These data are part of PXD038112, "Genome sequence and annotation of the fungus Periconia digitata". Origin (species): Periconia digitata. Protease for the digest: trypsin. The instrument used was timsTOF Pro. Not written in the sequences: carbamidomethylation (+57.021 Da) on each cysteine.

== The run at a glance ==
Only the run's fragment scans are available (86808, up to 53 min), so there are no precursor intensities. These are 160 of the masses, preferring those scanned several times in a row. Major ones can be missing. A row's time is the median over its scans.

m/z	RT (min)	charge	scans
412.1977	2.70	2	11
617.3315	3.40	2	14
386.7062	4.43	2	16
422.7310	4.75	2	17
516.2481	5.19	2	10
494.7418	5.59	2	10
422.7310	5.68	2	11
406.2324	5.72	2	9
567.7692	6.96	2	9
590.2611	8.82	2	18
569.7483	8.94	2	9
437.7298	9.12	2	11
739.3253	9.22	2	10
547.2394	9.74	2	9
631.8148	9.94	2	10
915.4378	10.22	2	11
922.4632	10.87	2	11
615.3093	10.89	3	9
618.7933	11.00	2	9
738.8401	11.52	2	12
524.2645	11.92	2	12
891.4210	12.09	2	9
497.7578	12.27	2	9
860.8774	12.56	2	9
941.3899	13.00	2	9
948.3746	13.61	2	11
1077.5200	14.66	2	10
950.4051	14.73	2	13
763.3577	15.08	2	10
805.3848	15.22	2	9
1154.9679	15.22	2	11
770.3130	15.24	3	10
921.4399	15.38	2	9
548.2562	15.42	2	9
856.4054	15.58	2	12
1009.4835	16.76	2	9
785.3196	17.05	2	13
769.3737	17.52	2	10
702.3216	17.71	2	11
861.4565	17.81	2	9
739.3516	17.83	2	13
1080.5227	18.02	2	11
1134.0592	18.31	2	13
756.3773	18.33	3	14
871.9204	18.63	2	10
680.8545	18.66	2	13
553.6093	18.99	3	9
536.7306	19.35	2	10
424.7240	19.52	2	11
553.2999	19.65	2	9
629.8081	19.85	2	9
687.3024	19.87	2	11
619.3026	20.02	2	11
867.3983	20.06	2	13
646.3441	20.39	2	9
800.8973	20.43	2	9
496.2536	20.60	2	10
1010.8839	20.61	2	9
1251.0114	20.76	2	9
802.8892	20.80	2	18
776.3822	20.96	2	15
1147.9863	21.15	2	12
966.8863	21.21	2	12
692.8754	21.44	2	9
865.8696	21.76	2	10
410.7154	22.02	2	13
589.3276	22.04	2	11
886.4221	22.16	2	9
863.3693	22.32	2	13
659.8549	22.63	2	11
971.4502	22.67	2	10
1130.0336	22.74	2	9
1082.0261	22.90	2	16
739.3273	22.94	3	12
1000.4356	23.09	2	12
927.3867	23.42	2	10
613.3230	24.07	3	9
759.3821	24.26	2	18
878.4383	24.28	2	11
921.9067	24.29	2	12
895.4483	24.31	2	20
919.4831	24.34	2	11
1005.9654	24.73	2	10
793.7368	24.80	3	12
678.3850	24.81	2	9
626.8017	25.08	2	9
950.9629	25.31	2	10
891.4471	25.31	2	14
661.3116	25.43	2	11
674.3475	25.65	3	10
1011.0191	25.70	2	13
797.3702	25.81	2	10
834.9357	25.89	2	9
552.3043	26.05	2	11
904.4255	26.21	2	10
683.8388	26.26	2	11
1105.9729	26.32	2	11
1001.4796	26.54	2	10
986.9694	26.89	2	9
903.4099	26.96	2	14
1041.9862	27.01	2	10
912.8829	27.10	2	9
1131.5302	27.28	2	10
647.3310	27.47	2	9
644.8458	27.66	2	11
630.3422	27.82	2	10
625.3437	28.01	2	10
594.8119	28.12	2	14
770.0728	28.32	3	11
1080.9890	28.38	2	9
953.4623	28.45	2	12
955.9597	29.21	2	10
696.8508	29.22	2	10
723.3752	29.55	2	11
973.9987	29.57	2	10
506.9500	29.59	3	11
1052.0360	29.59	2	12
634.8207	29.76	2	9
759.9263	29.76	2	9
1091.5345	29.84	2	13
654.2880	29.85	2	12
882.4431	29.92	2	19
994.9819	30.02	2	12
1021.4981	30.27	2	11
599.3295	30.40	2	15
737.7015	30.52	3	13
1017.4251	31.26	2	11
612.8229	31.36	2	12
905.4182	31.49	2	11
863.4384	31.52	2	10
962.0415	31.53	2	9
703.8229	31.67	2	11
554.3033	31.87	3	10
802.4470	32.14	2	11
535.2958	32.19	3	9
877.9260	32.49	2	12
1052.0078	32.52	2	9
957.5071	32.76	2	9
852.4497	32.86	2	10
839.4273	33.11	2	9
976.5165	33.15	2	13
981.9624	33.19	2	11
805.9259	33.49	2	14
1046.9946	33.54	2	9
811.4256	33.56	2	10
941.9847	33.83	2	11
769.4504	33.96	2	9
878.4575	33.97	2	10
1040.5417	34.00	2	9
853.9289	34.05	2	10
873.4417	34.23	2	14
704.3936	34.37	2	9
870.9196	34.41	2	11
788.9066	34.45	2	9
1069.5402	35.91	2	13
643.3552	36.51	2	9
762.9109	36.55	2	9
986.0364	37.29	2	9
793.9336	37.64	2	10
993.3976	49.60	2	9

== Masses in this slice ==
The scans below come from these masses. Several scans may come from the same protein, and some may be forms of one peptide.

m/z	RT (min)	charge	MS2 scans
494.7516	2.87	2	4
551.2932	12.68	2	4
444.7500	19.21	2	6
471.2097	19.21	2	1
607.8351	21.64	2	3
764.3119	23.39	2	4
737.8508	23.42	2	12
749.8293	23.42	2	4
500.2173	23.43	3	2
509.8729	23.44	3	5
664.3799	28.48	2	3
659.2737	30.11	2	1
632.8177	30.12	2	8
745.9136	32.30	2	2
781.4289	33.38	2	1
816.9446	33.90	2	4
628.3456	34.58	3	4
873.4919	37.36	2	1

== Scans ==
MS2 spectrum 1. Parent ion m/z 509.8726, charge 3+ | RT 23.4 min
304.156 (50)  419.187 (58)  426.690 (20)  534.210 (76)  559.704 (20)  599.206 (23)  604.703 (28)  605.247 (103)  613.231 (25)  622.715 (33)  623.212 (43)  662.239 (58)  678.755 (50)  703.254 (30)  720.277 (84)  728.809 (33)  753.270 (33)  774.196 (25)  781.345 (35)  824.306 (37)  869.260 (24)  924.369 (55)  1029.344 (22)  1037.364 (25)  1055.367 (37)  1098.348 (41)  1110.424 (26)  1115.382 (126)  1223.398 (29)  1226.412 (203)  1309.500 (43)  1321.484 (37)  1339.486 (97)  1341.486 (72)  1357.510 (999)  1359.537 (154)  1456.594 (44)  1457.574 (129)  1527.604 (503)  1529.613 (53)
Ions assigned:
  304.156 y2 +ER
  419.187 y3 +D
  534.210 y4 +D
  605.247 y5 +A
  720.277 y6 +D
  622.715 y11(2+)
  1357.510 y12 +L
  1456.594 y13 +V
  703.254 y6-NH3
  1226.412 y11-H2O
  1339.486 y12-H2O
  1527.604 precursor
  623.212 y11(2+) isotope
ID: AVLESVGVDADDER plus an iron(III) ion in place of three protons (+52.911 Da), site not determined (90%)
From: 60S acidic ribosomal protein P2 (PDIGIT_LOCUS2329, A0A9W4U5P8)

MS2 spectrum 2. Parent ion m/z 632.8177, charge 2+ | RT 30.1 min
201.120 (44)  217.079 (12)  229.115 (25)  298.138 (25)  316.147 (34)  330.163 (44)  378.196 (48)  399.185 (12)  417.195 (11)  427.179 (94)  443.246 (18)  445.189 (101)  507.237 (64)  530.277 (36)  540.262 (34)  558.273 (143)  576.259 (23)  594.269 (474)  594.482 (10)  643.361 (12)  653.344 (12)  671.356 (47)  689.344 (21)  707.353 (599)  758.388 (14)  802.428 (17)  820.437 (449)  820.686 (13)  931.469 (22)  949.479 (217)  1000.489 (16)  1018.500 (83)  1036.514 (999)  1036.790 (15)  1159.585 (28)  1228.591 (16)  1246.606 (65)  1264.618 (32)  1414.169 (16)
Ions assigned:
  378.196 y4
  507.237 y5 +E
  594.269 y6 +S
  707.353 y7 +I
  820.437 y8 +L
  949.479 y9 +E
  1036.514 y10 +S
  229.115 b2 +DI
  316.147 b3 +S
  445.189 b4 +E
  558.273 b5 +L
  671.356 b6 +I
  758.388 b7 +S
  576.259 y6-H2O
  689.344 y7-H2O
  802.428 y8-H2O
  931.469 y9-H2O
  1018.500 y10-H2O
  298.138 b3-H2O
  427.179 b4-H2O
  540.262 b5-H2O
  653.344 b6-H2O
  201.120 a2
  417.195 a4
  530.277 a5
  643.361 a6
  1264.618 precursor
  217.079 SE internal
  330.163 ISE internal
  443.246 ISEL internal
ID: DISELISEGSSK (99%)
From: 60S acidic ribosomal protein P2 (PDIGIT_LOCUS2329, A0A9W4U5P8)

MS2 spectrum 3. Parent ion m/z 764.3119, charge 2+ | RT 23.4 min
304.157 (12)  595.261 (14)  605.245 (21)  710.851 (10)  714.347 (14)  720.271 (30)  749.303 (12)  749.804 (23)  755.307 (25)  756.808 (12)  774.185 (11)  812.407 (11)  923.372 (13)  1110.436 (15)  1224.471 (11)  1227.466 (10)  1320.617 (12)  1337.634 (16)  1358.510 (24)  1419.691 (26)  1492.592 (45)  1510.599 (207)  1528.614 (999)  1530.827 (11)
Ions assigned:
  304.157 y2 +ER
  605.245 y5 +ADD
  720.271 y6 +D
  923.372 b9
  755.307 precursor-H2O(2+)
ID: AVLESVGVDADDER, carrying an iron(III) ion in place of three protons (+52.911 Da) at an undetermined site (40%)
From: 60S acidic ribosomal protein P2 (PDIGIT_LOCUS2329, A0A9W4U5P8), if the peptide is right

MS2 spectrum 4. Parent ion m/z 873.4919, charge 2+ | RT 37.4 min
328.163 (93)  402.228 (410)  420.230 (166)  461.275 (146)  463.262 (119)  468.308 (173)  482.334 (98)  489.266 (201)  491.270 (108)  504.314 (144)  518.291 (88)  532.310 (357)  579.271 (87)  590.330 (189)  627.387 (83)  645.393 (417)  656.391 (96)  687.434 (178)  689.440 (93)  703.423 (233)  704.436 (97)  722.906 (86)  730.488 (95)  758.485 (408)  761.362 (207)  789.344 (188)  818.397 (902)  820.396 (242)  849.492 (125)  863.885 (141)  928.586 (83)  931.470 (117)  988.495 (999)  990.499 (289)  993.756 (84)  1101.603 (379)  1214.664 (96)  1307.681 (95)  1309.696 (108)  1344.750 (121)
Ions assigned:
  402.228 y4
  489.266 y5 +S
  818.397 y9
  931.470 y10 +L
  988.495 y11 +G
  1101.603 y12 +L
  1214.664 y13 +L
  532.310 b5
  645.393 b6 +L
  758.485 b7 +L
  928.586 b9 +GL
  1344.750 b14
  627.387 b6-H2O
  504.314 a5
  730.488 a7
  461.275 AYLL internal
ID: LAAYLLLGLGGNTSPSAK (90%)
From: 60S acidic ribosomal protein P2 (PDIGIT_LOCUS2329, A0A9W4U5P8)

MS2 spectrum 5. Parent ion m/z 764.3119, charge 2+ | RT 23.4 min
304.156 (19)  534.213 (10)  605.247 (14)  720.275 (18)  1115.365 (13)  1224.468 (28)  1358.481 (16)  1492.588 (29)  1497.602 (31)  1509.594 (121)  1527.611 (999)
Ions assigned:
  304.156 y2 +ER
  534.213 y4 +DD
  605.247 y5 +A
  1115.365 y10
  1224.468 b12
  720.275 y13-NH3(2+)
ID: AVLESVGVDADDER with an iron(III) ion in place of three protons (+52.911 Da); the site is not settled (40%)
From: 60S acidic ribosomal protein P2 (PDIGIT_LOCUS2329, A0A9W4U5P8), if the peptide is right

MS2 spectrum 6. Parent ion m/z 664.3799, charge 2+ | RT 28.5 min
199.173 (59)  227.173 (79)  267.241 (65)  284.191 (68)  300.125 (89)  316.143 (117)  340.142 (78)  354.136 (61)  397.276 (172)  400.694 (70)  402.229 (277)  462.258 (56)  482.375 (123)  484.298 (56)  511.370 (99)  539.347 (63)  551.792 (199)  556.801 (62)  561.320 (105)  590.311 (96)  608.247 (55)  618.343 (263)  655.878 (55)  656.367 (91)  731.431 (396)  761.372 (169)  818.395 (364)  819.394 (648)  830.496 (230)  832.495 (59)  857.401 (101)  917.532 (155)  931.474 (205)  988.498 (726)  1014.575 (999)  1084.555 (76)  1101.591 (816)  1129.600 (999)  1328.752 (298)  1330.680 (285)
Against scan 4, the neutral mass is about 418.22 Da lighter. The peaks in common include scan 4's y4, y9, y10, y11 and y12. Shifted by that mass: that scan's b6 to 227.173 (b2 here).
Ions assigned:
  402.229 y4
  590.311 y6 +TS
  761.372 y8 +GN
  818.395 y9 +G
  931.474 y10 +L
  988.498 y11 +G
  1101.591 y12 +L
  227.173 b2 +LL
  397.276 b4 +LG
  400.694 y9-H2O(2+)
  1084.555 y12-NH3
ID: LLLGLGGNTSPSAK (99%)
From: 60S acidic ribosomal protein P2 (PDIGIT_LOCUS2329, A0A9W4U5P8)

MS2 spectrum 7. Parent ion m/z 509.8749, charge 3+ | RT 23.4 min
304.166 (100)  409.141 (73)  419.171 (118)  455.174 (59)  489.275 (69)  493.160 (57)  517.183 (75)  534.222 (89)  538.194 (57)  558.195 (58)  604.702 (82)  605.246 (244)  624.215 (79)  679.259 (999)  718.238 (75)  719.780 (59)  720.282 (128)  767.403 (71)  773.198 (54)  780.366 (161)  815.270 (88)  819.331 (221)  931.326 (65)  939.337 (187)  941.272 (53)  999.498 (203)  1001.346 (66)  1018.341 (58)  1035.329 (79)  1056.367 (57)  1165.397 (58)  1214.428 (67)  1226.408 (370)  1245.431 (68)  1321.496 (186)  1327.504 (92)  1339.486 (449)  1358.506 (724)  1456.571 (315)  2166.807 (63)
The same precursor as scan 1 and at about the same time. A modification may sit on another residue here, which would move the fragments between the two sites. Shared peaks include scan 1's y4, y5 and y13.
Ions assigned:
  304.166 y2 +ER
  534.222 y4 +DD
  605.246 y5 +A
  773.198 y6 +D(fe)
  558.195 y10(2+)
  679.259 y12(2+) +LE
  1456.571 y13 +V
  517.183 y4-NH3
  1226.408 y11-H2O
  1339.486 y12-H2O
  719.780 y13-H2O(2+)
  720.282 y13-NH3(2+)
ID: AVLESVGVDADDER, carrying an iron(III) ion in place of three protons (+52.911 Da) at an undetermined site (90%)
From: 60S acidic ribosomal protein P2 (PDIGIT_LOCUS2329, A0A9W4U5P8)

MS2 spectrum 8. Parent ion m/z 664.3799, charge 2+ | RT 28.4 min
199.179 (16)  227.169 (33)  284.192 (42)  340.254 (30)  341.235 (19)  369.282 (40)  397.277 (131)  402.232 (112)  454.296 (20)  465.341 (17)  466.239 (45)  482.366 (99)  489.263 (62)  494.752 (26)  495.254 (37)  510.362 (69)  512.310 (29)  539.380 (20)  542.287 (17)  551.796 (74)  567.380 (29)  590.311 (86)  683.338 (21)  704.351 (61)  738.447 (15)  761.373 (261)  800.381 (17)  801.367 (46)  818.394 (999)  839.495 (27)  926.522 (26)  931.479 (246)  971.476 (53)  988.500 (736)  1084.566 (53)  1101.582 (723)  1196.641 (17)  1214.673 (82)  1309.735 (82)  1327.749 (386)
The same precursor as scan 6 and at about the same time. Recurring here: that scan's b4, y4, y6, y8, y9, y10, y11 and y12.
Ions assigned:
  402.232 y4
  489.263 y5 +S
  590.311 y6 +T
  704.351 y7 +N
  761.373 y8 +G
  818.394 y9 +G
  931.479 y10 +L
  466.239 y10(2+)
  988.500 y11 +G
  494.752 y11(2+)
  1101.582 y12 +L
  1214.673 y13 +L
  340.254 b3 +LLL
  397.277 b4 +G
  510.362 b5 +L
  567.380 b6 +G
  738.447 b8 +GN
  839.495 b9 +T
  926.522 b10 +S
  800.381 y9-H2O
  801.367 y9-NH3
  971.476 y11-NH3
  1084.566 y12-NH3
  542.287 y12-H2O(2+)
  1196.641 y13-H2O
  199.179 a2
  369.282 a4
  482.366 a5
  1327.749 precursor
ID: LLLGLGGNTSPSAK (99%)
From: 60S acidic ribosomal protein P2 (PDIGIT_LOCUS2329, A0A9W4U5P8)

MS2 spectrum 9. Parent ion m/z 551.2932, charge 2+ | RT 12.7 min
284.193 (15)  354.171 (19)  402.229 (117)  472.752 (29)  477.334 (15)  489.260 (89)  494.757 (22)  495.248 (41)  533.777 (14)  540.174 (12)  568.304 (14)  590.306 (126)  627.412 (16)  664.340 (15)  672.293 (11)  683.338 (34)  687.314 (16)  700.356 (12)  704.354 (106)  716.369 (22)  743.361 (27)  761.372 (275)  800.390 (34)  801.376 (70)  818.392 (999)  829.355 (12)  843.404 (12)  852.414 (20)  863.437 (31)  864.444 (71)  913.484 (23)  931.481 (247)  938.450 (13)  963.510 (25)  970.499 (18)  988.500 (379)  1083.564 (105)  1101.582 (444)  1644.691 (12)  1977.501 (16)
Relative to scan 6, the neutral mass is about 226.17 Da lighter. Recurring here: scan 6's y4, y6, y8, y9, y10 and y11.
Ions assigned:
  402.229 y4
  489.260 y5 +S
  590.306 y6 +T
  704.354 y7 +N
  761.372 y8 +G
  818.392 y9 +G
  931.481 y10 +L
  988.500 y11 +G
  494.757 y11(2+)
  284.193 b3 +LGL
  700.356 b8
  687.314 y7-NH3
  743.361 y8-H2O
  800.390 y9-H2O
  801.376 y9-NH3
  913.484 y10-H2O
  970.499 y11-H2O
  495.248 b6-NH3
  683.338 b8-NH3
  938.450 b11-NH3
  1101.582 precursor
ID: LGLGGNTSPSAK (99%)
From: 60S acidic ribosomal protein P2 (PDIGIT_LOCUS2329, A0A9W4U5P8)

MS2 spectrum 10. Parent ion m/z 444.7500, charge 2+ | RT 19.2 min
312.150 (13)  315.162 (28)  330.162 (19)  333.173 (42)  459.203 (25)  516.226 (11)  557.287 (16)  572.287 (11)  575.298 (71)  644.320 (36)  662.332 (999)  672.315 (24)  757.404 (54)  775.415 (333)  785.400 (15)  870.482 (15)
Ions assigned:
  333.173 y3 +EGK
  575.298 y5 +EL
  662.332 y6 +S
  775.415 y7 +L
  315.162 y3-H2O
  557.287 y5-H2O
  644.320 y6-H2O
  757.404 y7-H2O
ID: LLSELEGK (99%)
From: 60S acidic ribosomal protein P2 (PDIGIT_LOCUS2329, A0A9W4U5P8)

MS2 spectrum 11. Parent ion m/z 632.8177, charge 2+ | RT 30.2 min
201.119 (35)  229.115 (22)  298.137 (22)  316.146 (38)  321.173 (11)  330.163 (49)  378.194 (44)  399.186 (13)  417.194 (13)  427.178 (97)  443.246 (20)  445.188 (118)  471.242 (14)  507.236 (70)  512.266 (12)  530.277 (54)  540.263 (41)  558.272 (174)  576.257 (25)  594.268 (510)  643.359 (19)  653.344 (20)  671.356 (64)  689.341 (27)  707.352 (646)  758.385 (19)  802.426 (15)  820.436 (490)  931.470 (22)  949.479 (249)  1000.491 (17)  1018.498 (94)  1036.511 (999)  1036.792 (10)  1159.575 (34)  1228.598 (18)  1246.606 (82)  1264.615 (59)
The same precursor as scan 2 and at about the same time. Shared peaks include scan 2's b7, y4, y5, y6, y7, y8, y9 and y10.
Ions assigned:
  321.173 y3 +SSK
  378.194 y4 +G
  507.236 y5 +E
  594.268 y6 +S
  707.352 y7 +I
  820.436 y8 +L
  949.479 y9 +E
  1036.511 y10 +S
  229.115 b2 +DI
  316.146 b3 +S
  445.188 b4 +E
  558.272 b5 +L
  671.356 b6 +I
  758.385 b7 +S
  576.257 y6-H2O
  689.341 y7-H2O
  802.426 y8-H2O
  931.470 y9-H2O
  1018.498 y10-H2O
  298.137 b3-H2O
  427.178 b4-H2O
  540.263 b5-H2O
  653.344 b6-H2O
  201.119 a2
  417.194 a4
  530.277 a5
  643.359 a6
  1264.615 precursor
  330.163 ISE internal
  443.246 ISEL internal
ID: DISELISEGSSK (99%)
From: 60S acidic ribosomal protein P2 (PDIGIT_LOCUS2329, A0A9W4U5P8)

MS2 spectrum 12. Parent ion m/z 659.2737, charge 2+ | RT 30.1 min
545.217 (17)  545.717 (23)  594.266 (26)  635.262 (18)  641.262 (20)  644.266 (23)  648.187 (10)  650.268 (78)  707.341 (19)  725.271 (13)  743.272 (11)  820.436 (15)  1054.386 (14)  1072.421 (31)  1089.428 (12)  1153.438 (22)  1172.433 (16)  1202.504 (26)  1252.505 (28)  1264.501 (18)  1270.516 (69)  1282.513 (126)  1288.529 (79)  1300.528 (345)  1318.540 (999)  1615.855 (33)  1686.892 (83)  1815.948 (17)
Ions assigned:
  594.266 y6
  707.341 y7 +I
  820.436 y8 +L
  1089.428 y10 +SE(fe)
  545.217 y10(2+)
  1202.504 y11 +I
  1072.421 y10-NH3
  1153.438 b11-H2O
  650.268 precursor-H2O(2+)
  545.717 y10(2+) isotope
ID: DISELISEGSSK and an iron(III) ion in place of three protons (+52.911 Da), position not fixed by the fragments (40%)
From: 60S acidic ribosomal protein P2 (PDIGIT_LOCUS2329, A0A9W4U5P8), if the peptide is right

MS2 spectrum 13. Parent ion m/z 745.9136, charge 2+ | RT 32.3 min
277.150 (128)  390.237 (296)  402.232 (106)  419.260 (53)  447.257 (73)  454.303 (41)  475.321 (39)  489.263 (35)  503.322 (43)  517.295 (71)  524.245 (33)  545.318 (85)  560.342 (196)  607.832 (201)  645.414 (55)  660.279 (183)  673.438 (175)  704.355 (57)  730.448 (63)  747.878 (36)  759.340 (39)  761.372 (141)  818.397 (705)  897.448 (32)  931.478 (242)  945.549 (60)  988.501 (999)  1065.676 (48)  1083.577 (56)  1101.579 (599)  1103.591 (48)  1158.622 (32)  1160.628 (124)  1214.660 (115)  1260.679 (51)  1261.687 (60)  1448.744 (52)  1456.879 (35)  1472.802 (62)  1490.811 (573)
Against scan 6, this peptide measures about 163.07 Da heavier. Recurring here: scan 6's y4, y8, y9, y10, y11 and y12. Moved by the same mass: that scan's b2 to 390.237 (b3 here), b4 to 560.342 (b5 here).
Ions assigned:
  402.232 y4
  489.263 y5 +S
  704.355 y7 +NT
  761.372 y8 +G
  818.397 y9 +G
  931.478 y10 +L
  988.501 y11 +G
  1101.579 y12 +L
  1214.660 y13 +L
  607.832 y13(2+)
  277.150 b2 +YL
  390.237 b3 +L
  503.322 b4 +L
  560.342 b5 +G
  730.448 b7 +LG
  1083.577 y12-H2O
  1490.811 precursor
ID: YLLLGLGGNTSPSAK (99%)
From: 60S acidic ribosomal protein P2 (PDIGIT_LOCUS2329, A0A9W4U5P8)

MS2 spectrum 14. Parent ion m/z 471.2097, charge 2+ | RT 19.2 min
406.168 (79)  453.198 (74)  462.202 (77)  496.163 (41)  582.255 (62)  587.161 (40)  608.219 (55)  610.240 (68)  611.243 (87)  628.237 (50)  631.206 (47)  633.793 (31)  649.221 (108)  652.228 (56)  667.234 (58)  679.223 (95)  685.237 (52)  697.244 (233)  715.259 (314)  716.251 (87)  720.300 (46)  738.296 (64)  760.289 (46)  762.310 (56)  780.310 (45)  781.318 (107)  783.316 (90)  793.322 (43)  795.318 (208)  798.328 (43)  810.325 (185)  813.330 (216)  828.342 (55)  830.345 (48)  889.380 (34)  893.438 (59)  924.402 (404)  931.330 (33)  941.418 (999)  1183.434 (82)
Ions assigned:
  715.259 y6
  828.342 y7 +L
  496.163 b4
  738.296 b6 +LE
  795.318 b7 +G
  697.244 y6-H2O
  810.325 y7-H2O
ID: LLSELEGK + an iron(III) ion in place of three protons (+52.911 Da) (site open) (90%)
From: 60S acidic ribosomal protein P2 (PDIGIT_LOCUS2329, A0A9W4U5P8)

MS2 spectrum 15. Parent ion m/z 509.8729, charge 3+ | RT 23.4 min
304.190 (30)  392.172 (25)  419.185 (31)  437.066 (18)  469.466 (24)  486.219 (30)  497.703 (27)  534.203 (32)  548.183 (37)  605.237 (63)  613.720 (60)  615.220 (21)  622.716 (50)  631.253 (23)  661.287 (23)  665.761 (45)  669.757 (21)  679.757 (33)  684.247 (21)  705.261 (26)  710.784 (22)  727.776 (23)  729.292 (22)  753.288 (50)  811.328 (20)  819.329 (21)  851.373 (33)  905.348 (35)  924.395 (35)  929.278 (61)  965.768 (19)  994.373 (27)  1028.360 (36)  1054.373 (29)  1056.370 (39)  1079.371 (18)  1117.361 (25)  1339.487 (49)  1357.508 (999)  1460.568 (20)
Ions assigned: none
ID: unassigned

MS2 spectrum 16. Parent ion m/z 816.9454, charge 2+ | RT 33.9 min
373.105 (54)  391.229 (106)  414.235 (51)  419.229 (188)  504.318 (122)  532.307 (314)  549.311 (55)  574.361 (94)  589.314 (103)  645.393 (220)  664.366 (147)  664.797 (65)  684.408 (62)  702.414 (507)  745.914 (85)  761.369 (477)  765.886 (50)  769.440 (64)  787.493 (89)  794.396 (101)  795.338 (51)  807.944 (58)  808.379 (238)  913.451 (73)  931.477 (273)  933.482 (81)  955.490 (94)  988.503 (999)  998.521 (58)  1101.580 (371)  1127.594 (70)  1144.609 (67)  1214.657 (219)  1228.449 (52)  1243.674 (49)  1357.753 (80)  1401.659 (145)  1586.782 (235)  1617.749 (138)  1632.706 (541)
Against scan 4, this peptide measures about 113.09 Da lighter. Shared peaks include scan 4's y10, y11, y12 and y13. Moved by the same mass: that scan's b6 to 532.307 (b5 here), b7 to 645.393 (b6 here).
Ions assigned:
  761.369 y8
  931.477 y10 +LG
  988.503 y11 +G
  1101.580 y12 +L
  1214.657 y13 +L
  664.366 y14(2+) +L
  745.914 y15(2+) +Y
  419.229 b4
  532.307 b5 +L
  645.393 b6 +L
  702.414 b7 +G
  1144.609 b12
  913.451 y10-H2O
  684.408 b7-H2O
  1127.594 b12-NH3
  391.229 a4
  504.318 a5
  807.944 precursor-H2O(2+)
ID: AAYLLLGLGGNTSPSAK (90%)
From: 60S acidic ribosomal protein P2 (PDIGIT_LOCUS2329, A0A9W4U5P8)

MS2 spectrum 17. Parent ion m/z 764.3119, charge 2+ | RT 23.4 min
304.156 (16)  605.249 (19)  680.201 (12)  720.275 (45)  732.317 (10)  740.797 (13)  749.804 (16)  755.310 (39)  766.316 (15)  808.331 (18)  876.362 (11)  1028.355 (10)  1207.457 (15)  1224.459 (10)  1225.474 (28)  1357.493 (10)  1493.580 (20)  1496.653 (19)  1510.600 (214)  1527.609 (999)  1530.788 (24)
Ions assigned:
  304.156 y2 +ER
  605.249 y5 +ADD
  720.275 y6 +D
  876.362 y8 +GV
  1357.493 y12
  808.331 b8
  1224.459 b12
  755.310 precursor-H2O(2+)
  1527.609 precursor
ID: AVLESVGVDADDER plus an iron(III) ion in place of three protons (+52.911 Da), site not determined (40%)
From: 60S acidic ribosomal protein P2 (PDIGIT_LOCUS2329, A0A9W4U5P8), if the peptide is right

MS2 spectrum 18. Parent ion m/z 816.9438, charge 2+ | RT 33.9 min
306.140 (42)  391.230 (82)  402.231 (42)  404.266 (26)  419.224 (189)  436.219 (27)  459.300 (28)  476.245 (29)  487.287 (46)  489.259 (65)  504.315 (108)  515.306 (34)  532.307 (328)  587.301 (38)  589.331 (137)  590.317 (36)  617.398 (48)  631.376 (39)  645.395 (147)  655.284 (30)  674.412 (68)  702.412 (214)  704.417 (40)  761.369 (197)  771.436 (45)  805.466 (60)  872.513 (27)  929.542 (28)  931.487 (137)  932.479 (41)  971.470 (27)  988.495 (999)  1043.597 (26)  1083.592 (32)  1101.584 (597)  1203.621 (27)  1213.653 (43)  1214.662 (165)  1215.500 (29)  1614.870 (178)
The same precursor as scan 16 and at about the same time. Shared peaks include that scan's b5, b6, b7, y8, y10, y11, y12 and y13.
Ions assigned:
  402.231 y4
  489.259 y5 +S
  590.317 y6 +T
  761.369 y8 +GN
  931.487 y10 +LG
  988.495 y11 +G
  1101.584 y12 +L
  1214.662 y13 +L
  306.140 b3 +AAY
  419.224 b4 +L
  532.307 b5 +L
  645.395 b6 +L
  702.412 b7 +G
  872.513 b9 +LG
  929.542 b10 +G
  1043.597 b11 +N
  971.470 y11-NH3
  1083.592 y12-H2O
  1213.653 b13-H2O
  391.230 a4
  504.315 a5
  617.398 a6
ID: AAYLLLGLGGNTSPSAK (99%)
From: 60S acidic ribosomal protein P2 (PDIGIT_LOCUS2329, A0A9W4U5P8)

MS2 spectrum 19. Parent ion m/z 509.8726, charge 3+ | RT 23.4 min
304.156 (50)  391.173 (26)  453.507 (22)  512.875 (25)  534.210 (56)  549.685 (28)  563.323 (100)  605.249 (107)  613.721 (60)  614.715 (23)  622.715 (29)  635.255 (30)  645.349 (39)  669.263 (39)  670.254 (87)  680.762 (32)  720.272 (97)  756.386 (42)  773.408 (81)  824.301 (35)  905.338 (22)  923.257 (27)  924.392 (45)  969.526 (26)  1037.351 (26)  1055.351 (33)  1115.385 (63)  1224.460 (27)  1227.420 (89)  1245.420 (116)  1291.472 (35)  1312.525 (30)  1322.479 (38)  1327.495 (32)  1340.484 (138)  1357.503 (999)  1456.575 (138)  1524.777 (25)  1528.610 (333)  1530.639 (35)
The same precursor as scan 1 and at about the same time. Shared peaks include scan 1's y2, y4, y5, y6, y11(2+), y12 and y13.
Ions assigned:
  304.156 y2 +ER
  534.210 y4 +DD
  605.249 y5 +A
  720.272 y6 +D
  622.715 y11(2+)
  1357.503 y12 +L
  1456.575 y13 +V
  1224.460 b12
  1227.420 y11-NH3
  613.721 y11-H2O(2+)
  1340.484 y12-NH3
  670.254 y12-H2O(2+)
ID: AVLESVGVDADDER plus an iron(III) ion in place of three protons (+52.911 Da), site not determined (90%)
From: 60S acidic ribosomal protein P2 (PDIGIT_LOCUS2329, A0A9W4U5P8)

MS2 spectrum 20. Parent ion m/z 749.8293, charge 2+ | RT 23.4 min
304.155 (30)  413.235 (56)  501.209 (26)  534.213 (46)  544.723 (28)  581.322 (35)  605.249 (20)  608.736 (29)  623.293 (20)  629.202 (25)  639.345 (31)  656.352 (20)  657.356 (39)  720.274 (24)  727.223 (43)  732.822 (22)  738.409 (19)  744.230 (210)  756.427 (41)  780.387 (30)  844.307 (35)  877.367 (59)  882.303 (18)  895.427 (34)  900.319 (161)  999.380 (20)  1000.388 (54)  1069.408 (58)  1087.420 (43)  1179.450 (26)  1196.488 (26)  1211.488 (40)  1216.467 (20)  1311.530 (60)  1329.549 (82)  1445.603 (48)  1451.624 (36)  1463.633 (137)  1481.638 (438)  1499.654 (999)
Compared with scan 1, this peptide measures about 28.95 Da lighter. Recurring here: scan 1's y2, y4 and y5.
Ions assigned:
  304.155 y2 +ER
  534.213 y4 +DD
  605.249 y5 +A
  744.230 y6 +D(al)
  900.319 y8 +GV
  999.380 y9 +V
  413.235 b4
  656.352 b7 +SVG
  727.223 y6-NH3
  882.303 y8-H2O
  1069.408 y10-NH3
  1311.530 y12-NH3
  581.322 b6-H2O
ID: AVLESVGVDADDER + an aluminium ion in place of three protons (+23.958 Da) (site open) (90%)
From: 60S acidic ribosomal protein P2 (PDIGIT_LOCUS2329, A0A9W4U5P8)

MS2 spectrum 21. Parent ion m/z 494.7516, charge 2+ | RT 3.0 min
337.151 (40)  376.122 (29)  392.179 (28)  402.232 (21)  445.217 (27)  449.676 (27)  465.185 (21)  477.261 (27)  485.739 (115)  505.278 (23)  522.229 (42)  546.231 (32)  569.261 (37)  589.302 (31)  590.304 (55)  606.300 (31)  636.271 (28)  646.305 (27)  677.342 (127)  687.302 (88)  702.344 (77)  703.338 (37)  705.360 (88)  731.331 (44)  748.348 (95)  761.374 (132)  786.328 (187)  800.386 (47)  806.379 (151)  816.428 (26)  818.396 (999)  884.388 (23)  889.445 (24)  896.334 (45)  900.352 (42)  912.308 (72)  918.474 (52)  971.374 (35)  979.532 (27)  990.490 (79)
Relative to scan 9, this peptide measures about 113.08 Da lighter. The peaks in common include that scan's y4, y6, y8 and y9.
Ions assigned:
  402.232 y4
  590.304 y6 +TS
  761.374 y8 +GN
  818.396 y9 +G
  800.386 y9-H2O
  569.261 b7-H2O
ID: GLGGNTSPSAK (70%)
From: 60S acidic ribosomal protein P2 (PDIGIT_LOCUS2329, A0A9W4U5P8), if the peptide is right

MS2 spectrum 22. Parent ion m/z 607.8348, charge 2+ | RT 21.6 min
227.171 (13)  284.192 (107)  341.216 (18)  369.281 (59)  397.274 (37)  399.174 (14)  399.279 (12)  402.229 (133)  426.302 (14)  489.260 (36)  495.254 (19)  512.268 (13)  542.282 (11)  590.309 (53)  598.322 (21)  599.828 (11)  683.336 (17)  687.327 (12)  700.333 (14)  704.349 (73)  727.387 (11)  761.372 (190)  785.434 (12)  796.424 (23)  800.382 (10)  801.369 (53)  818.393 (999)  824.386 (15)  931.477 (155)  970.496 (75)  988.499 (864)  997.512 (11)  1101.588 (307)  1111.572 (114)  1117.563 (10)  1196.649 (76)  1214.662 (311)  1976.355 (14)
Against scan 9, the neutral mass is about 113.08 Da heavier. Shared peaks include that scan's y4, y5, y6, y7, y8, y9, y10 and y11. Moved by the same mass: that scan's b3 to 397.274 (b4 here).
Ions assigned:
  402.229 y4
  489.260 y5 +S
  590.309 y6 +T
  704.349 y7 +N
  761.372 y8 +G
  818.393 y9 +G
  931.477 y10 +L
  988.499 y11 +G
  1101.588 y12 +L
  227.171 b2 +LL
  284.192 b3 +G
  397.274 b4 +L
  997.512 b11
  687.327 y7-NH3
  800.382 y9-H2O
  801.369 y9-NH3
  970.496 y11-H2O
  542.282 y12-H2O(2+)
  796.424 b9-NH3
  369.281 a4
  1214.662 precursor
  341.216 LGLG internal
ID: LLGLGGNTSPSAK (99%)
From: 60S acidic ribosomal protein P2 (PDIGIT_LOCUS2329, A0A9W4U5P8)

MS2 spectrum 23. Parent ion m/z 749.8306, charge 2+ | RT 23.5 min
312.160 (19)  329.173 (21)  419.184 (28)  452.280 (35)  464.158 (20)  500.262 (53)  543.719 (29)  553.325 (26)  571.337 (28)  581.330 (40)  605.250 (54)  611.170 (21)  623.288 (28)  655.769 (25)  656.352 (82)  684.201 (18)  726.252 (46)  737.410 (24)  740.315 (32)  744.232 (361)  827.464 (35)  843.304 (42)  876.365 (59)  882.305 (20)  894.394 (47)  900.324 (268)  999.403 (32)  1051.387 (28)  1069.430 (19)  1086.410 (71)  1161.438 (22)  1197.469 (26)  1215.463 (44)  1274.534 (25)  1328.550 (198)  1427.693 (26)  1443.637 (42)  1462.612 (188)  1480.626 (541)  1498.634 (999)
The same precursor as scan 20 and at about the same time. Shared peaks include that scan's b7, y5, y6 and y8.
Ions assigned:
  419.184 y3 +DER
  605.250 y5 +AD
  744.232 y6 +D(al)
  843.304 y7 +V
  900.324 y8 +G
  999.403 y9 +V
  1086.410 y10 +S
  543.719 y10(2+)
  1215.463 y11 +E
  1328.550 y12 +L
  500.262 b5
  656.352 b7 +VG
  894.394 b9 +VD(al)
  882.305 y8-H2O
  1197.469 y11-H2O
  655.769 y12-H2O(2+)
  581.330 b6-H2O
  737.410 b8-H2O
ID: AVLESVGVDADDER plus an aluminium ion in place of three protons (+23.958 Da), site not determined (90%)
From: 60S acidic ribosomal protein P2 (PDIGIT_LOCUS2329, A0A9W4U5P8)

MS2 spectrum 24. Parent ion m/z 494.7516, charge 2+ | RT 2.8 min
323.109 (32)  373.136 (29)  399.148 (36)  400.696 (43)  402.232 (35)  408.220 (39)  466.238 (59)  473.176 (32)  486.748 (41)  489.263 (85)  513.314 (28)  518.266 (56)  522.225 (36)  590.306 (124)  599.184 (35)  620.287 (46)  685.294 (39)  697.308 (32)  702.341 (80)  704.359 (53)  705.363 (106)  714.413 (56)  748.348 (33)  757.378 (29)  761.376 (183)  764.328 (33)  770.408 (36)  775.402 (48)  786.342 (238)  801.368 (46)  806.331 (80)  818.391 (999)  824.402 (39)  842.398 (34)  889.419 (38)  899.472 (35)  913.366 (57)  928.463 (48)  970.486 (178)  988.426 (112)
Compared with scan 9, this peptide measures about 113.08 Da lighter. Recurring here: scan 9's y4, y5, y6, y7, y8 and y9.
Ions assigned:
  402.232 y4
  489.263 y5 +S
  590.306 y6 +T
  704.359 y7 +N
  761.376 y8 +G
  818.391 y9 +G
  466.238 y10(2+) +L
  842.398 b10
  801.368 y9-NH3
  400.696 y9-H2O(2+)
  824.402 b10-H2O
ID: GLGGNTSPSAK (99%)
From: 60S acidic ribosomal protein P2 (PDIGIT_LOCUS2329, A0A9W4U5P8)

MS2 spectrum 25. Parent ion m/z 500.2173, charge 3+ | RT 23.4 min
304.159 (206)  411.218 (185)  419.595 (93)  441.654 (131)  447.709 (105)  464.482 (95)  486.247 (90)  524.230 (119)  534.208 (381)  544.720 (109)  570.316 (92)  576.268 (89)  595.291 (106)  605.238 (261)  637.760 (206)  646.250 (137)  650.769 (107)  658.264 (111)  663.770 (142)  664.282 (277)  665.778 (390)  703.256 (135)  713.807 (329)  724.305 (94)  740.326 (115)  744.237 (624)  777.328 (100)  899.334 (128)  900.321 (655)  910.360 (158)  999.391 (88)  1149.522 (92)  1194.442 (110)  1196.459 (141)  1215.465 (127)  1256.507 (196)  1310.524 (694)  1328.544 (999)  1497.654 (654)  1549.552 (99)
The same neutral mass as scan 20, in a different charge state and at about the same time. The peaks in common include scan 20's y2, y4, y6, y8 and y9.
Ions assigned:
  304.159 y2 +ER
  534.208 y4 +DD
  744.237 y6 +D(al)A
  900.321 y8 +GV
  999.391 y9 +V
  1215.465 y11 +ES
  1328.544 y12 +L
  441.654 y8-H2O(2+)
  1310.524 y12-H2O
ID: AVLESVGVDADDER and an aluminium ion in place of three protons (+23.958 Da), position not fixed by the fragments (90%)
From: 60S acidic ribosomal protein P2 (PDIGIT_LOCUS2329, A0A9W4U5P8)

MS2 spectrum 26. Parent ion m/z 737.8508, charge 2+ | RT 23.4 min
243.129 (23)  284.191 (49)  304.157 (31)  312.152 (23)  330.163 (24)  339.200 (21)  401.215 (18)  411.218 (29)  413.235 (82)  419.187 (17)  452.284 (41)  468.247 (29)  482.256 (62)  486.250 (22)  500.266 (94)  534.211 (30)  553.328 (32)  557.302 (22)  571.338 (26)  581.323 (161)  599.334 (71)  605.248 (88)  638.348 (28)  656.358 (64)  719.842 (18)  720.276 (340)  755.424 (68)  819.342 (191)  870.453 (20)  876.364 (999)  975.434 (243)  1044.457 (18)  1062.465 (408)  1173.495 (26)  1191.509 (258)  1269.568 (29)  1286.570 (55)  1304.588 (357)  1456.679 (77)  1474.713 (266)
Relative to scan 25, this peptide measures about 23.94 Da lighter. Shared peaks include that scan's y2 and y4. Moved by the same mass: scan 25's y8 to 876.364, y9 to 975.434, y11 to 1191.509, y12 to 1304.588.
Ions assigned:
  304.157 y2 +ER
  419.187 y3 +D
  534.211 y4 +D
  605.248 y5 +A
  720.276 y6 +D
  819.342 y7 +V
  876.364 y8 +G
  975.434 y9 +V
  1062.465 y10 +S
  1191.509 y11 +E
  1304.588 y12 +L
  284.191 b3 +AVL
  413.235 b4 +E
  500.266 b5 +S
  599.334 b6 +V
  656.358 b7 +G
  755.424 b8 +V
  870.453 b9 +D
  1044.457 y10-H2O
  1173.495 y11-H2O
  1286.570 y12-H2O
  482.256 b5-H2O
  581.323 b6-H2O
  638.348 b7-H2O
  571.338 a6
  312.152 LES-H2O internal
  330.163 LES internal
ID: AVLESVGVDADDER (99%)
From: 60S acidic ribosomal protein P2 (PDIGIT_LOCUS2329, A0A9W4U5P8)

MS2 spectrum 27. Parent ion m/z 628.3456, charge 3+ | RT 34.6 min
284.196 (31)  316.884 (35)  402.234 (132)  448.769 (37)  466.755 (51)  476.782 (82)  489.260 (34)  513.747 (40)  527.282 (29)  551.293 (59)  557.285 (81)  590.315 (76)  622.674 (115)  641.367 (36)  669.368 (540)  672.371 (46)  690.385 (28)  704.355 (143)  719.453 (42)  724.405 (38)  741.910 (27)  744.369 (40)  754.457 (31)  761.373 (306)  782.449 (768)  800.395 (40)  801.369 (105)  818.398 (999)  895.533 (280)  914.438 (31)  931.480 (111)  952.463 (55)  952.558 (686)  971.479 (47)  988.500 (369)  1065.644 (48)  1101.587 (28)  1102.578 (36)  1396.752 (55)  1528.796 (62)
Against scan 4, this peptide measures about 137.05 Da heavier. Shared peaks include that scan's y4, y5, y9, y10, y11 and y12. Shifted by that mass: that scan's b5 to 669.368 (b6 here), b6 to 782.449 (b7 here), b7 to 895.533 (b8 here), b9 to 1065.644 (b10 here).
Ions assigned:
  402.234 y4
  489.260 y5 +S
  590.315 y6 +T
  704.355 y7 +N
  761.373 y8 +G
  818.398 y9 +G
  931.480 y10 +L
  988.500 y11 +G
  1101.587 y12 +L
  551.293 y12(2+)
  669.368 b6
  782.449 b7 +L
  895.533 b8 +L
  952.558 b9 +G
  476.782 b9(2+)
  1065.644 b10 +L
  800.395 y9-H2O
  801.369 y9-NH3
  971.479 y11-NH3
  754.457 a7
  622.674 precursor-NH3(3+)
  284.196 LLG internal
ID: HLAAYLLLGLGGNTSPSAK (99%)
From: 60S acidic ribosomal protein P2 (PDIGIT_LOCUS2329, A0A9W4U5P8)

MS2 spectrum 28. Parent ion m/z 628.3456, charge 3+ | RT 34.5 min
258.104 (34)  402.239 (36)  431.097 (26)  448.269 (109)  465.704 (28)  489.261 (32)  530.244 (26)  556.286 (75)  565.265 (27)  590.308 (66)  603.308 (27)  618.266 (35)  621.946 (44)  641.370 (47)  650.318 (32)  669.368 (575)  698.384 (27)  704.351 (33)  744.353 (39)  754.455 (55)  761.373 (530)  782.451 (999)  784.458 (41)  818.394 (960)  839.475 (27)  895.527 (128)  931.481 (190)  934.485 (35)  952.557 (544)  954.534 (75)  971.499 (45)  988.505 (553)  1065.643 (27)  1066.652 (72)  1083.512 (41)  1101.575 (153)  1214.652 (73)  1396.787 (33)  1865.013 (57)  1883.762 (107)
Same precursor as scan 27 and at about the same time. Shared peaks include that scan's y5, y6, y7, y8, y9, y10, y11 and y12.
Ions assigned:
  402.239 y4
  489.261 y5 +S
  590.308 y6 +T
  704.351 y7 +N
  761.373 y8 +G
  818.394 y9 +G
  931.481 y10 +L
  988.505 y11 +G
  1101.575 y12 +L
  1214.652 y13 +L
  556.286 b5
  669.368 b6 +L
  782.451 b7 +L
  895.527 b8 +L
  448.269 b8(2+)
  952.557 b9 +G
  1065.643 b10 +L
  744.353 y8-NH3
  641.370 a6
  754.455 a7
ID: HLAAYLLLGLGGNTSPSAK (99%)
From: 60S acidic ribosomal protein P2 (PDIGIT_LOCUS2329, A0A9W4U5P8)

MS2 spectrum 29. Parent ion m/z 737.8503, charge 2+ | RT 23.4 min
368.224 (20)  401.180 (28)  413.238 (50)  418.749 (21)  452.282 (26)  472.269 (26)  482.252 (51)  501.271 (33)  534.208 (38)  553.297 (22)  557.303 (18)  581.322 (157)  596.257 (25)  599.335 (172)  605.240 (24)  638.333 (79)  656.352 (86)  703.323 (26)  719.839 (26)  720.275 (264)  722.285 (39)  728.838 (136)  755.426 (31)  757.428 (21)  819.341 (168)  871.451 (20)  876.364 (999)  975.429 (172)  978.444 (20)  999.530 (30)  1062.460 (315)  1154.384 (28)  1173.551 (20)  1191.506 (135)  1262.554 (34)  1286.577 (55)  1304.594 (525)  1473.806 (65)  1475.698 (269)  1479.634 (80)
Same precursor as scan 26 and at about the same time. Recurring here: scan 26's y5, y6, y7, y8, y9, y10, y11 and y12.
Ions assigned:
  534.208 y4
  605.240 y5 +A
  720.275 y6 +D
  819.341 y7 +V
  876.364 y8 +G
  975.429 y9 +V
  1062.460 y10 +S
  1191.506 y11 +E
  596.257 y11(2+)
  1304.594 y12 +L
  413.238 b4
  599.335 b6 +SV
  656.352 b7 +G
  755.426 b8 +V
  401.180 y3-H2O
  1286.577 y12-H2O
  482.252 b5-H2O
  581.322 b6-H2O
  728.838 precursor-H2O(2+)
ID: AVLESVGVDADDER (99%)
From: 60S acidic ribosomal protein P2 (PDIGIT_LOCUS2329, A0A9W4U5P8)

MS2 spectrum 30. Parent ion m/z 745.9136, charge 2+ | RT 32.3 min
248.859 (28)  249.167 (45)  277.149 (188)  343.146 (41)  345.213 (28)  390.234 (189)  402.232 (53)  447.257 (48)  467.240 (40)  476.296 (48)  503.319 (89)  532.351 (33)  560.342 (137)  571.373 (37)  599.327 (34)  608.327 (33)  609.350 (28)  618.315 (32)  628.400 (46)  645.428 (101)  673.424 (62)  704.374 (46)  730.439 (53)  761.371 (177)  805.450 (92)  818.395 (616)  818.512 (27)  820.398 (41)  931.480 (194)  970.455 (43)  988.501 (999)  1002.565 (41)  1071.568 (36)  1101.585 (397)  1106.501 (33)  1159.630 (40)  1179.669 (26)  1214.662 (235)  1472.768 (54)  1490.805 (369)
The same precursor as scan 13 and at about the same time. Recurring here: scan 13's b7, y4, y8, y9, y10, y11, y12 and y13.
Ions assigned:
  402.232 y4
  761.371 y8
  818.395 y9 +G
  931.480 y10 +L
  988.501 y11 +G
  1101.585 y12 +L
  1214.662 y13 +L
  277.149 b2 +YL
  390.234 b3 +L
  503.319 b4 +L
  560.342 b5 +G
  673.424 b6 +L
  730.439 b7 +G
  1002.565 b10 +GNT
  599.327 y13-NH3(2+)
  1071.568 b11-H2O
  645.428 a6
  1490.805 precursor
ID: YLLLGLGGNTSPSAK (99%)
From: 60S acidic ribosomal protein P2 (PDIGIT_LOCUS2329, A0A9W4U5P8)

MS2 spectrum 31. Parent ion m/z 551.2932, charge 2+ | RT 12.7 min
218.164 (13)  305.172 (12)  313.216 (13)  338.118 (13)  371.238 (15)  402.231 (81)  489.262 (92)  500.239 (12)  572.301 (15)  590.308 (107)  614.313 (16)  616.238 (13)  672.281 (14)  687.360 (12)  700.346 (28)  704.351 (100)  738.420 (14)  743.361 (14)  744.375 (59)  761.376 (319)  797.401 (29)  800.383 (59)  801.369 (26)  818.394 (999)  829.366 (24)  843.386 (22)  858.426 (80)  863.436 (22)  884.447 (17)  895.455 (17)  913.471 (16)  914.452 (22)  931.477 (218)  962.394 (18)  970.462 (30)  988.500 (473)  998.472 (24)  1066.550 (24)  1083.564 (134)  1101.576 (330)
The same precursor as scan 9 and at about the same time. Recurring here: that scan's y4, y5, y6, y7, y8, y9, y10 and y11.
Ions assigned:
  402.231 y4
  489.262 y5 +S
  590.308 y6 +T
  704.351 y7 +N
  761.376 y8 +G
  818.394 y9 +G
  931.477 y10 +L
  988.500 y11 +G
  797.401 b9
  884.447 b10 +S
  572.301 y6-H2O
  743.361 y8-H2O
  800.383 y9-H2O
  801.369 y9-NH3
  913.471 y10-H2O
  914.452 y10-NH3
  1101.576 precursor
ID: LGLGGNTSPSAK (99%)
From: 60S acidic ribosomal protein P2 (PDIGIT_LOCUS2329, A0A9W4U5P8)

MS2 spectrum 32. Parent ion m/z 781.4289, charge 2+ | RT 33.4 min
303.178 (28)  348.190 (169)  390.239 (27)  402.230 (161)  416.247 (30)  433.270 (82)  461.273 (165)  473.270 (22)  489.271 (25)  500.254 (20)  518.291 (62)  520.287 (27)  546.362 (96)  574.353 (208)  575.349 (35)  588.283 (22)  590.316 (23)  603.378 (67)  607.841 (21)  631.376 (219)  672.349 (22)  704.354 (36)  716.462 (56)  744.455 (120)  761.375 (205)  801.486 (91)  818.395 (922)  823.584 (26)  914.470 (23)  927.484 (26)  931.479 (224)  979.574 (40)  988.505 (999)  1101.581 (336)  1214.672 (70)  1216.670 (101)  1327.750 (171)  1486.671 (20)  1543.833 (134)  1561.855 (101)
Relative to scan 18, the neutral mass is about 71.03 Da lighter. The peaks in common include that scan's y4, y5, y6, y8, y10, y11, y12 and y13. Moved by the same mass: that scan's b4 to 348.190 (b3 here), b5 to 461.273 (b4 here), b6 to 574.353 (b5 here), b7 to 631.376 (b6 here), b9 to 801.486 (b8 here).
Ions assigned:
  402.230 y4
  489.271 y5 +S
  590.316 y6 +T
  704.354 y7 +N
  761.375 y8 +G
  818.395 y9 +G
  931.479 y10 +L
  988.505 y11 +G
  1101.581 y12 +L
  1214.672 y13 +L
  607.841 y13(2+)
  1327.750 y14 +L
  348.190 b3 +AYL
  461.273 b4 +L
  574.353 b5 +L
  631.376 b6 +G
  744.455 b7 +L
  801.486 b8 +G
  914.470 y10-NH3
  546.362 a5
  716.462 a7
  1561.855 precursor
  390.239 YLL internal
ID: AYLLLGLGGNTSPSAK (99%)
From: 60S acidic ribosomal protein P2 (PDIGIT_LOCUS2329, A0A9W4U5P8)

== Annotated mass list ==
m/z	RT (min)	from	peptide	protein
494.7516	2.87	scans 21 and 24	GLGGNTSPSAK	60S acidic ribosomal protein P2 (A0A9W4U5P8)
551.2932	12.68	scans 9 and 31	LGLGGNTSPSAK	60S acidic ribosomal protein P2 (A0A9W4U5P8)
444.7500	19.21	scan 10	LLSELEGK	60S acidic ribosomal protein P2 (A0A9W4U5P8)
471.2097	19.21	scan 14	LLSELEGK, carrying an iron(III) ion in place of three protons (+52.911 Da) at an undetermined site	60S acidic ribosomal protein P2 (A0A9W4U5P8)
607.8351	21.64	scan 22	LLGLGGNTSPSAK	60S acidic ribosomal protein P2 (A0A9W4U5P8)
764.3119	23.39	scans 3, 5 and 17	AVLESVGVDADDER plus an iron(III) ion in place of three protons (+52.911 Da), site not determined (only a guess)	60S acidic ribosomal protein P2 (A0A9W4U5P8), if the peptide is right
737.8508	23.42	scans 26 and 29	AVLESVGVDADDER	60S acidic ribosomal protein P2 (A0A9W4U5P8)
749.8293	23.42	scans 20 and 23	AVLESVGVDADDER and an aluminium ion in place of three protons (+23.958 Da), position not fixed by the fragments	60S acidic ribosomal protein P2 (A0A9W4U5P8)
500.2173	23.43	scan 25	AVLESVGVDADDER, carrying an aluminium ion in place of three protons (+23.958 Da) at an undetermined site	60S acidic ribosomal protein P2 (A0A9W4U5P8)
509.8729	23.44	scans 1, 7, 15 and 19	AVLESVGVDADDER, carrying an iron(III) ion in place of three protons (+52.911 Da) at an undetermined site	60S acidic ribosomal protein P2 (A0A9W4U5P8)
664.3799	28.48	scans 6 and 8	LLLGLGGNTSPSAK	60S acidic ribosomal protein P2 (A0A9W4U5P8)
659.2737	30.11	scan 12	DISELISEGSSK plus an iron(III) ion in place of three protons (+52.911 Da), site not determined (only a guess)	60S acidic ribosomal protein P2 (A0A9W4U5P8), if the peptide is right
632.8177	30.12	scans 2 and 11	DISELISEGSSK	60S acidic ribosomal protein P2 (A0A9W4U5P8)
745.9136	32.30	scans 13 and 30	YLLLGLGGNTSPSAK	60S acidic ribosomal protein P2 (A0A9W4U5P8)
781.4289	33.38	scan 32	AYLLLGLGGNTSPSAK	60S acidic ribosomal protein P2 (A0A9W4U5P8)
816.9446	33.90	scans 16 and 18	AAYLLLGLGGNTSPSAK	60S acidic ribosomal protein P2 (A0A9W4U5P8)
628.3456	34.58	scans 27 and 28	HLAAYLLLGLGGNTSPSAK	60S acidic ribosomal protein P2 (A0A9W4U5P8)
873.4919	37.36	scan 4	LAAYLLLGLGGNTSPSAK	60S acidic ribosomal protein P2 (A0A9W4U5P8)

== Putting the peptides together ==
- Scans 1, 2, 4, 6, 7, 8, 9, 10, 11, 13, 14, 16, 18, 19, 20, 22, 23, 24, 25, 26, 27, 28, 29, 30, 31 and 32: 12 peptides of 60S acidic ribosomal protein P2 (PDIGIT_LOCUS2329, A0A9W4U5P8). These scans cover residues 3-21, 25-38 and 42-61 of its 110 residues. Scans 3, 5, 12, 17 and 21 may belong here too.